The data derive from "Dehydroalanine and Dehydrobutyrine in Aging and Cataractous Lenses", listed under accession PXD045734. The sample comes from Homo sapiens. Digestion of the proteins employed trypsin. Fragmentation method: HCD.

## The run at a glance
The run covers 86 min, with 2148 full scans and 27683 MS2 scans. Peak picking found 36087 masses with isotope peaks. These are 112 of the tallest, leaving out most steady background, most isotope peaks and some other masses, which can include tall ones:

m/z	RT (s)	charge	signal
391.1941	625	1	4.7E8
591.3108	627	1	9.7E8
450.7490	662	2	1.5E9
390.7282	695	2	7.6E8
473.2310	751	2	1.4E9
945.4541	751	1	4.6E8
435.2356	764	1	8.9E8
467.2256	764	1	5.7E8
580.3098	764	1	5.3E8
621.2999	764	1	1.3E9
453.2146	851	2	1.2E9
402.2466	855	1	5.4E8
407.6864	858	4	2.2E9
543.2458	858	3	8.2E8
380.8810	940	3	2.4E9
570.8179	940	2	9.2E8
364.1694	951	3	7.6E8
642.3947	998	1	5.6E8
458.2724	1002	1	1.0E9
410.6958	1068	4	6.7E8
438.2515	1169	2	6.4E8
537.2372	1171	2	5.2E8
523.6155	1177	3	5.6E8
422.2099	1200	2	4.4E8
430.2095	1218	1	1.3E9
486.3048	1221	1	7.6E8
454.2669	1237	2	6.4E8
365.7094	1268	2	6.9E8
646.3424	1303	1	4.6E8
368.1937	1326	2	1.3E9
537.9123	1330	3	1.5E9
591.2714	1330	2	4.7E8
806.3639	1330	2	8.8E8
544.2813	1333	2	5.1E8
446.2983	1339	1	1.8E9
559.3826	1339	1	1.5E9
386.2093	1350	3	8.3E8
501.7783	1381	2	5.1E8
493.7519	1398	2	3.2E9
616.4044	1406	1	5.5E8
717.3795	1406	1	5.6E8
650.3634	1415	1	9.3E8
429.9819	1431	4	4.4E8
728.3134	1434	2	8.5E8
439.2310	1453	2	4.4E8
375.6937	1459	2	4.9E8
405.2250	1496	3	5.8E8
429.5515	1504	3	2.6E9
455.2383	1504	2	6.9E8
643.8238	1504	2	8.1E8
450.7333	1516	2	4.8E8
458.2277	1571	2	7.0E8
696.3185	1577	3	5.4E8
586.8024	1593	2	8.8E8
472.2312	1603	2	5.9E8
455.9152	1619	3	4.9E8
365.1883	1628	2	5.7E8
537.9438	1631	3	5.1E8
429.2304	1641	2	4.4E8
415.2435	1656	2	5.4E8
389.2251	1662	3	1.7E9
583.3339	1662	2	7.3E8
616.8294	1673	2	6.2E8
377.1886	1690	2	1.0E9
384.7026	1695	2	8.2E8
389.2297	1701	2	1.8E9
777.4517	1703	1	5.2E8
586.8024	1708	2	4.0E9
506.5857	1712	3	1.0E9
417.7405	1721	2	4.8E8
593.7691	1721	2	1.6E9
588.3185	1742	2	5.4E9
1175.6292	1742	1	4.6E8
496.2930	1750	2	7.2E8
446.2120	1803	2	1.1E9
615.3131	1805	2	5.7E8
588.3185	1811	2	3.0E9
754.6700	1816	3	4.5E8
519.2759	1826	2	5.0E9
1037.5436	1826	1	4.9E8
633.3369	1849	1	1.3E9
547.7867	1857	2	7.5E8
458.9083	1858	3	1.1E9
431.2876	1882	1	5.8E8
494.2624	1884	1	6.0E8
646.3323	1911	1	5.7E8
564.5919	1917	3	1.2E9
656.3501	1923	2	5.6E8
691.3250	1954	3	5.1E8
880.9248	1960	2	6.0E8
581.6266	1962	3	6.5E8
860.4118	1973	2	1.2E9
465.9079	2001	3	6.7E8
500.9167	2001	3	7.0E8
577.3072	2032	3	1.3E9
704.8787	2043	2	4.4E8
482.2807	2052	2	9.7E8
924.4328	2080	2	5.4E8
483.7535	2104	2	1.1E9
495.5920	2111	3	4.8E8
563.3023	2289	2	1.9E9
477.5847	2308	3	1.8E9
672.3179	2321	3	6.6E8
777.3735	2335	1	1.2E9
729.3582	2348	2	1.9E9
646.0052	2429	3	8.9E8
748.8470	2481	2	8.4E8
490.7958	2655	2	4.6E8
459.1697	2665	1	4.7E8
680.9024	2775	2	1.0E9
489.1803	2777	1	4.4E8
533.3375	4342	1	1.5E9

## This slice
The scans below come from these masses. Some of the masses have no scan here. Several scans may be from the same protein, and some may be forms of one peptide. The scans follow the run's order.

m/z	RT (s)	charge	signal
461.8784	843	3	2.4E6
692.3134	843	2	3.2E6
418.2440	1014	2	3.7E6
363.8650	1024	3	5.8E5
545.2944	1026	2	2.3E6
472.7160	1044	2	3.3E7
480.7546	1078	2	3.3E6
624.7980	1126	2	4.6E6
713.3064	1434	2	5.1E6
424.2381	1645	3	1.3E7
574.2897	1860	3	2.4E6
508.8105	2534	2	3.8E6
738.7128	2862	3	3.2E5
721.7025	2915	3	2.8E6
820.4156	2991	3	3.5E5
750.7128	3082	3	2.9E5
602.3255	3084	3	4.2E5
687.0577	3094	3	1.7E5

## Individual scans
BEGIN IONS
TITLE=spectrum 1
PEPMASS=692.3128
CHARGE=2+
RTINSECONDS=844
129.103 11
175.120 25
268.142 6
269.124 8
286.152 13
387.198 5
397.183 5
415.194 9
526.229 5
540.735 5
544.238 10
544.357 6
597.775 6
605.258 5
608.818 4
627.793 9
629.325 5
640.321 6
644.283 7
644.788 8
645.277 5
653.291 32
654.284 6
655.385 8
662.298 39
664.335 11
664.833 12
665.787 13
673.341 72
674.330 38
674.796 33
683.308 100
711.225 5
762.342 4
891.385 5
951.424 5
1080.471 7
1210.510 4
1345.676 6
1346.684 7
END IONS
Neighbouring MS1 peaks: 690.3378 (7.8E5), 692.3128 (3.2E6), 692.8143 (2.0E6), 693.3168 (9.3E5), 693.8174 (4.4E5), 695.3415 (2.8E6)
Peptide: EREEEEQLKR with a calcium ion in place of two protons (+37.947 Da); the site is not settled
Confidence in the match: high
Runners-up: n/a
From: Gap junction alpha-3 protein (GJA3, Q9Y6H8)
Ion assignments:
175.120 y1
268.142 b2-H2O
269.124 b2-NH3
286.152 b2
387.198 a3
397.183 b3-H2O
415.194 b3
540.735 y8-H2O^2
544.357 y4
605.258 b9^2
627.793 y9^2
655.385 y5-H2O
683.308 prec-H2O^2
711.225 b5
951.424 y7-H2O
1080.471 y8-H2O

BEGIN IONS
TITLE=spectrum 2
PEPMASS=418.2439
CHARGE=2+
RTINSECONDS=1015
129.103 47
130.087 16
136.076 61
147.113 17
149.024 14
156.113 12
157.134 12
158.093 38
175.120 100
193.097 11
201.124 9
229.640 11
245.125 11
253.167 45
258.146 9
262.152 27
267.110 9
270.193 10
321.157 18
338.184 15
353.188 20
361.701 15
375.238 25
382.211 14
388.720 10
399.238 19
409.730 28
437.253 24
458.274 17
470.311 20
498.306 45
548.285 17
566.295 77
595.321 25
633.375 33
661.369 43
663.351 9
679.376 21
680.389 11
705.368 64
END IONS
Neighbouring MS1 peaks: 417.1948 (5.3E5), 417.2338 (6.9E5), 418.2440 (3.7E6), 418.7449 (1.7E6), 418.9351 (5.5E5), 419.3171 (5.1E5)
Peptide: none found

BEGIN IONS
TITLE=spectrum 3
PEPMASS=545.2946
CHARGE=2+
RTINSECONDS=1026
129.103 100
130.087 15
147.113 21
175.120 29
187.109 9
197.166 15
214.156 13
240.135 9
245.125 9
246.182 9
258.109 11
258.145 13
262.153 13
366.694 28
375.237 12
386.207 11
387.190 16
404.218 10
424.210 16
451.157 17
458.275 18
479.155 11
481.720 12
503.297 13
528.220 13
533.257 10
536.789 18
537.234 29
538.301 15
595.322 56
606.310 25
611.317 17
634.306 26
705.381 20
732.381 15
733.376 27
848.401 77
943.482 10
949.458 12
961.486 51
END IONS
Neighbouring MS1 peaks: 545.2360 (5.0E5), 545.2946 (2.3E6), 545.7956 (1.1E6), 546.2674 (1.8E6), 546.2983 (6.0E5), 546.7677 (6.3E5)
Peptide: KLN[Deamidated]VTEQEK
Confidence in the match: very high
Runners-up: n/a
From: Alpha-enolase (ENO1, P06733)
Ion assignments:
129.103 y1-H2O
130.087 y1-NH3
147.113 y1
258.145 y2-H2O
386.207 y3-H2O
387.190 y3-NH3
404.218 y3
533.257 y4
634.306 y5
733.376 y6
848.401 y7
943.482 b8
961.486 y8

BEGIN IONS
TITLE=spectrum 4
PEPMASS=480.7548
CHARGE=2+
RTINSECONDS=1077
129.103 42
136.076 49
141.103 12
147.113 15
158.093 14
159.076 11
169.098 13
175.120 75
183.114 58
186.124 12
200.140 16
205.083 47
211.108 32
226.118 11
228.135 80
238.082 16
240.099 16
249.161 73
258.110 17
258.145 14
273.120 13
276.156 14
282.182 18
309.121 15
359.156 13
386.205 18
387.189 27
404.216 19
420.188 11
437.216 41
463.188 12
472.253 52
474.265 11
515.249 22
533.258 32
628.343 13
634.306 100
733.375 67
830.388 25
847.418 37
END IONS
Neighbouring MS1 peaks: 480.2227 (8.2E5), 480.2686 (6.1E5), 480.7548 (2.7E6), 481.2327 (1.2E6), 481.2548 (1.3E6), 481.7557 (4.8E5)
Relative to scan 3, this peptide measures about 129.08 Da lighter. Shared peaks include that scan's y1, y3, y4, y5 and y6.
Peptide: LNVTEQEK
Confidence in the match: very high
Runners-up: n/a
From: Alpha-enolase (ENO1, P06733)
Ion assignments:
129.103 y1-H2O
147.113 y1
200.140 a2
211.108 b2-NH3
228.135 b2
240.099 internal EQ-H2O
258.110 internal EQ
258.145 y2-H2O
276.156 y2
359.156 internal TEQ
386.205 y3-H2O
387.189 y3-NH3
404.216 y3
515.249 y4-H2O
533.258 y4
634.306 y5
733.375 y6
830.388 y7-NH3
847.418 y7

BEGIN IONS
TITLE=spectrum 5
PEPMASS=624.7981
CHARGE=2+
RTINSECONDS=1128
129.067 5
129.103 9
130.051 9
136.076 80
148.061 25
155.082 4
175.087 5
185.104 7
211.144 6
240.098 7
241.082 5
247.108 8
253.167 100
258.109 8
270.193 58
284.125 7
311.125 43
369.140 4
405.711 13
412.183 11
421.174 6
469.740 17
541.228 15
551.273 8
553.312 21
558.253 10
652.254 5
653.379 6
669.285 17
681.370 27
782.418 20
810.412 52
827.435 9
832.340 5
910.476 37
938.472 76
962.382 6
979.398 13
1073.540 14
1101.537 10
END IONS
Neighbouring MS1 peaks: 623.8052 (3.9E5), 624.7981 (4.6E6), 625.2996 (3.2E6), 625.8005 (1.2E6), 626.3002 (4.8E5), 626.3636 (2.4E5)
Peptide: IRPGEQEQYE
Confidence in the match: very high
Runners-up: n/a
From: Protein 4.1 (EPB41, P11171)
Ion assignments:
130.051 y1-H2O
136.076 imm Y
148.061 y1
155.082 internal PG
240.098 internal EQ-H2O
253.167 b2-NH3
258.109 internal EQ
270.193 b2
284.125 internal PGE
311.125 y2
405.711 b7^2
412.183 internal PGEQ
421.174 y3-H2O
469.740 b8^2
541.228 internal PGEQE
551.273 b9^2
553.312 b5
653.379 a6
669.285 internal PGEQEQ
681.370 b6
782.418 a7
810.412 b7
910.476 a8
938.472 b8
962.382 y8-NH3
979.398 y8
1073.540 a9
1101.537 b9

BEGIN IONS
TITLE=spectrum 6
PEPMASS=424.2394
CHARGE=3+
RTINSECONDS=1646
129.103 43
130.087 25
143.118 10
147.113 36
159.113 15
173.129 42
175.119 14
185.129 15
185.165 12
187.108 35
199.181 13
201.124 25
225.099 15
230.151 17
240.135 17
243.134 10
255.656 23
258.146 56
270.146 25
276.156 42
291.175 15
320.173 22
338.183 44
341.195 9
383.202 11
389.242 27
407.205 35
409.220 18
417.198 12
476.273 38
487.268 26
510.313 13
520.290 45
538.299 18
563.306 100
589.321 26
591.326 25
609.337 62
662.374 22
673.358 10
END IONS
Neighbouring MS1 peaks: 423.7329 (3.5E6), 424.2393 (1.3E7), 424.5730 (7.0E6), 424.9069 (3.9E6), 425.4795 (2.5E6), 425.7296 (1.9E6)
Peptide: SLHSIAVSSIQ[Deamidated]K
Confidence in the match: very high
Runners-up: n/a
From: Gap junction alpha-8 protein (GJA8, P48165)
Ion assignments:
129.103 y1-H2O
130.087 y1-NH3
147.113 y1
159.113 internal VS-CO
173.129 a2
185.129 internal IA
187.108 internal VS
201.124 b2
225.099 internal HS
243.134 internal IQ[Deamidated]
258.146 y2-H2O
276.156 y2
320.173 b3-H2O
338.183 b3
389.242 y3
407.205 b4-H2O
409.220 internal HSIA
417.198 internal SSIQ[Deamidated]
476.273 y4
520.290 b5-H2O
538.299 b5
563.306 y5
591.326 b6-H2O
609.337 b6
662.374 y6

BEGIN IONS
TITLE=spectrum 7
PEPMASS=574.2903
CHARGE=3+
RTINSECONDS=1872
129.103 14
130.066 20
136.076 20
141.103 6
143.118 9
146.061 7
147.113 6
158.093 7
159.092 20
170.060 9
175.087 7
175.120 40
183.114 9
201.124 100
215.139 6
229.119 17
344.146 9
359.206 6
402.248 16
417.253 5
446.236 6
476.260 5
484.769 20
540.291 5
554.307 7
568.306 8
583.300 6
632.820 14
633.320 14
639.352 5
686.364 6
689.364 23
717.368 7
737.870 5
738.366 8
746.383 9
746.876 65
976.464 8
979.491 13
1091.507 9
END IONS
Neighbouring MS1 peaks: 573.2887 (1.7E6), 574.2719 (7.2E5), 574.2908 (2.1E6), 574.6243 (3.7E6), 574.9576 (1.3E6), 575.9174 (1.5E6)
Peptide: N[Deamidated]LDIERPTYTN[Deamidated]LNR
Confidence in the match: high
Runners-up: N[Deamidated]LDIERPTYTNLN[Deamidated]R (very low)
From: Tubulin alpha-1A chain (TUBA1A, Q71U36) (or a close relative)
Ion assignments for the leading candidate:
136.076 imm Y
158.093 y1-NH3
175.120 y1
201.124 a2
229.119 b2
344.146 b3
402.248 y3
568.306 y9^2
632.820 y10^2
633.320 y10^2 M+1
689.364 y11^2
737.870 y12-H2O^2
738.366 y12-NH3^2
746.876 y12^2
979.491 y8

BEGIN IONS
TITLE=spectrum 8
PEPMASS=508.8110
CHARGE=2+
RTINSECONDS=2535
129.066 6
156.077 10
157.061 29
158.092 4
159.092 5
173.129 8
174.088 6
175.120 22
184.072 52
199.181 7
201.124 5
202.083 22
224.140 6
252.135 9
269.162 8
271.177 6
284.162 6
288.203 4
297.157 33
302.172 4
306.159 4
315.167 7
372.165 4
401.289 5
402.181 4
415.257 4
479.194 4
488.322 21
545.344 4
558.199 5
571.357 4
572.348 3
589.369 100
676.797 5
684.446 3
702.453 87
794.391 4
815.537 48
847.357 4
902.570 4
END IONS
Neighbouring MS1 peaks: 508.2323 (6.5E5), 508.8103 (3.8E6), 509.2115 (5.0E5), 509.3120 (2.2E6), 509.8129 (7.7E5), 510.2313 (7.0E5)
Peptide: [Carbamidomethyl]-GSLITSLLR
Confidence in the match: high
Runners-up: n/a
From: Quinone oxidoreductase PIG3 (TP53I3, Q53FA7)
Ion assignments:
158.092 y1-NH3
173.129 internal SL-CO
174.088 a2
175.120 y1
184.072 b2-H2O
201.124 internal SL
202.083 b2
271.177 y2-NH3
284.162 internal ITS-H2O
288.203 y2
297.157 b3-H2O
302.172 internal ITS
315.167 b3
401.289 y3
415.257 internal SLIT
488.322 y4
571.357 y5-H2O
572.348 y5-NH3
589.369 y5
684.446 y6-H2O
702.453 y6
815.537 y7
902.570 y8

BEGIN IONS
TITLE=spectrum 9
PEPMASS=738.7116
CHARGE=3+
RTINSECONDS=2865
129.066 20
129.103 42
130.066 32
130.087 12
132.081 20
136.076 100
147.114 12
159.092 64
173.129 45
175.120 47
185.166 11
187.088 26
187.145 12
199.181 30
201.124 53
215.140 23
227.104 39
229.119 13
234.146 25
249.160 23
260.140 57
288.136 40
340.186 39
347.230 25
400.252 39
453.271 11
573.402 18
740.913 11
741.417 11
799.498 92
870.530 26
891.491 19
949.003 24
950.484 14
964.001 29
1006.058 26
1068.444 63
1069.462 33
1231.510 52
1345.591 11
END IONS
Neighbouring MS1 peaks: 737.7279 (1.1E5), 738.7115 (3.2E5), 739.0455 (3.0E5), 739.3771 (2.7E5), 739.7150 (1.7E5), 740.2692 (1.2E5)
Peptide: TWTLC[Carbamidomethyl]GTPEYLAPEIILSK with a sodium ion in place of a proton (+21.982 Da); the site is not settled
Confidence in the match: high
Runners-up: n/a
From: cAMP-dependent protein kinase catalytic subunit alpha (PRKACA, P17612) (or a close relative)
Ion assignments:
129.103 y1-H2O
130.087 y1-NH3
136.076 imm Y
147.114 y1
159.092 imm W
173.129 internal LS-CO
187.145 internal TL-CO
201.124 internal LS
215.140 internal TL
227.104 internal PE
234.146 y2
260.140 a2
288.136 b2
340.186 internal PEI
347.230 y3
400.252 y7^2
453.271 internal PEII
573.402 y5
799.498 y7
870.530 y8
964.001 y17^2
1068.444 b9
1231.510 b10

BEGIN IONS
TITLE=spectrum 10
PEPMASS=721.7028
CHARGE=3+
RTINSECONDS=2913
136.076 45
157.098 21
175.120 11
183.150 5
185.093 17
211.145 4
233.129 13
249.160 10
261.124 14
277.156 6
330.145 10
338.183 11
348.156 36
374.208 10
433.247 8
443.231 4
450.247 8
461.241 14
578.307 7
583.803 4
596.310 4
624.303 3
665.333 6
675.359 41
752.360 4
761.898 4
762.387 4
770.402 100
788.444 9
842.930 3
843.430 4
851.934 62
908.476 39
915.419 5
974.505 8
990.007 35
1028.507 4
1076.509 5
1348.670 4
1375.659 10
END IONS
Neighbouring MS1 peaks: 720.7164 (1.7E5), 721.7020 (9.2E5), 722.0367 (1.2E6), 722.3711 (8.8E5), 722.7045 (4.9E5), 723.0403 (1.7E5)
Peptide: no reliable match

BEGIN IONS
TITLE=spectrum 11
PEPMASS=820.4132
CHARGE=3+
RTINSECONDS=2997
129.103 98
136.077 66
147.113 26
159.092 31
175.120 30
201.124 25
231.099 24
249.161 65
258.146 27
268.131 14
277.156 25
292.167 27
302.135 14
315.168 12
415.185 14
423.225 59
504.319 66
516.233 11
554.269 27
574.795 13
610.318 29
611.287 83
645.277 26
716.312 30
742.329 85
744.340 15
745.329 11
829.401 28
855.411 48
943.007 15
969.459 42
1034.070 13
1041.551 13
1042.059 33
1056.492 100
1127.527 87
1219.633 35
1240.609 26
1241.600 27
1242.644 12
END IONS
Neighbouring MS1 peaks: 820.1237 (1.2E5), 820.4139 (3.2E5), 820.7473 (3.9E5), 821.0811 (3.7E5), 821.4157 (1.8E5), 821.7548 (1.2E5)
Peptide: IYKVPSTETEALASNLMGMFEK
Confidence in the match: very high
Runners-up: n/a
From: Rab GDP dissociation inhibitor alpha (GDI1, P31150)
Ion assignments:
129.103 y1-H2O
136.077 imm Y
147.113 y1
231.099 internal TE
249.161 a2
258.146 y2-H2O
277.156 b2
292.167 internal YK
302.135 internal TEA
315.168 internal SNL
415.185 internal PSTE
423.225 y3
504.319 b4
516.233 internal PSTET
554.269 y4
574.795 b10^2
610.318 b11^2
611.287 y5
645.277 internal PSTETE
742.329 y6
855.411 y7
969.459 y8
1056.492 y9
1127.527 y10
1219.633 b11
1240.609 y11

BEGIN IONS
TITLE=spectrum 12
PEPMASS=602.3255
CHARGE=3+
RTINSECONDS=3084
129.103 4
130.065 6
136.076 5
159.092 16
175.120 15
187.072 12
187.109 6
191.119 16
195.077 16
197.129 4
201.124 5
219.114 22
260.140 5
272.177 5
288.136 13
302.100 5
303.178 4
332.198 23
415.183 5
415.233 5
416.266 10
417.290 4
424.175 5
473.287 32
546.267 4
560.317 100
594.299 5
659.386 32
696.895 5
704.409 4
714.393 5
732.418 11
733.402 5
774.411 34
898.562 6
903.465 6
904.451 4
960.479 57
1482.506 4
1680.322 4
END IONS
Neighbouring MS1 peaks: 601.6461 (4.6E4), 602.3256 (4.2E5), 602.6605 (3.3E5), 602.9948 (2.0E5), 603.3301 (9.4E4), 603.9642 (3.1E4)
Peptide: FALITWIGEN[Deamidated]VSGLQR
Confidence in the match: very high
Runners-up: n/a
From: Coactosin-like protein (COTL1, Q14019)
Ion assignments:
159.092 imm W
175.120 y1
187.072 internal GE
187.109 internal VS
191.119 a2
219.114 b2
260.140 internal TW-CO
288.136 internal TW
302.100 internal GEN[Deamidated]
303.178 y2
332.198 b3
415.183 internal IGEN[Deamidated]
416.266 y3
473.287 y4
560.317 y5
659.386 y6
714.393 b6-H2O
732.418 b6
774.411 y7
903.465 y8
960.479 y9

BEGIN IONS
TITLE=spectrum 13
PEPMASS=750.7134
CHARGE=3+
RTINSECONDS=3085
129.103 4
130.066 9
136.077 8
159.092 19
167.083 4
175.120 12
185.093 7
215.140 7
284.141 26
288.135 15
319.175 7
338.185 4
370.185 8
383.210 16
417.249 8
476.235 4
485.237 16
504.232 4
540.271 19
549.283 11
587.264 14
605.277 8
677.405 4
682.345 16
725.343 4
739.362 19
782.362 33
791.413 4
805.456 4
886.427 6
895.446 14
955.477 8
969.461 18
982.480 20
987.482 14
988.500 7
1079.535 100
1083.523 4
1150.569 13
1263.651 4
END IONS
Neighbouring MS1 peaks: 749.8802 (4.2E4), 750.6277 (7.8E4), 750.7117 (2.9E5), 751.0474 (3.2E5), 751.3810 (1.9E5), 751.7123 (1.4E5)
Peptide: PWVPAMGFTLAPSLGC[Carbamidomethyl]FVGSR
Confidence in the match: very high
Runners-up: n/a
From: Translocator protein (TSPO, P30536)
Ion assignments:
159.092 imm W
167.083 internal PS-H2O
175.120 y1
185.093 internal PS
215.140 internal TL
284.141 b2
319.175 y3
383.210 b3
504.232 internal PAMGF
540.271 y10^2
605.277 internal PAMGFT
682.345 b6
725.343 y6
739.362 b7
782.362 y7
886.427 b8
895.446 y8
969.461 b9-H2O
982.480 y9
987.482 b9
1079.535 y10
1150.569 y11
1263.651 y12

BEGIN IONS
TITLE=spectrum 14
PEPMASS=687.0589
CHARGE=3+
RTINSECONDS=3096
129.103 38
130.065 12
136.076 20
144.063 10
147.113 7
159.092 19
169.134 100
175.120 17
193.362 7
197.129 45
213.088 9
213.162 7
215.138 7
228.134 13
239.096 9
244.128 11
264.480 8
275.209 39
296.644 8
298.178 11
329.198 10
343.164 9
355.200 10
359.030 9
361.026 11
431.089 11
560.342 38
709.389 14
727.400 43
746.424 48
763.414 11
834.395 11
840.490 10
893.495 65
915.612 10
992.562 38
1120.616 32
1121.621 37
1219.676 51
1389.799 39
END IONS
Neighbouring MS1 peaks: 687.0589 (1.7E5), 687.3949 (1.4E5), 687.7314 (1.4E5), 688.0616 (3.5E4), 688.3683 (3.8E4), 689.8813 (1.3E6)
Peptide: no reliable match

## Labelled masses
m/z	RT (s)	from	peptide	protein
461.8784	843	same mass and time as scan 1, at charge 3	EREEEEQLKR and a calcium ion in place of two protons (+37.947 Da), position not fixed by the fragments	GJA3
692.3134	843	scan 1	EREEEEQLKR with a calcium ion in place of two protons (+37.947 Da) (unlocalised)	GJA3
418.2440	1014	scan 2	unknown	-
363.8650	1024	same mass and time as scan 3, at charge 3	KLN[Deamidated]VTEQEK	ENO1
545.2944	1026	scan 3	KLN[Deamidated]VTEQEK	ENO1
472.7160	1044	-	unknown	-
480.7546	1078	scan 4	LNVTEQEK	ENO1
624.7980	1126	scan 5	IRPGEQEQYE	EPB41
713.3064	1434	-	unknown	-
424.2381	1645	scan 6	SLHSIAVSSIQ[Deamidated]K	GJA8
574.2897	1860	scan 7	N[Deamidated]LDIERPTYTN[Deamidated]LNR (site uncertain)	TUBA1A (or a close relative)
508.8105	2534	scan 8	[Carbamidomethyl]-GSLITSLLR	TP53I3
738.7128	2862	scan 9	TWTLC[Carbamidomethyl]GTPEYLAPEIILSK and a sodium ion in place of a proton (+21.982 Da), position not fixed by the fragments	PRKACA (or a close relative)
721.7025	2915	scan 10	unknown	-
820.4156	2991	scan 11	IYKVPSTETEALASNLMGMFEK	GDI1
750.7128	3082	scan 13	PWVPAMGFTLAPSLGC[Carbamidomethyl]FVGSR	TSPO
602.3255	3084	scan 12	FALITWIGEN[Deamidated]VSGLQR	COTL1
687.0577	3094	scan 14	unknown	-

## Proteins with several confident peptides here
- Scans 3 and 4: 2 peptides of Alpha-enolase (ENO1, P06733). These scans cover residues 81-89 of its 434 residues.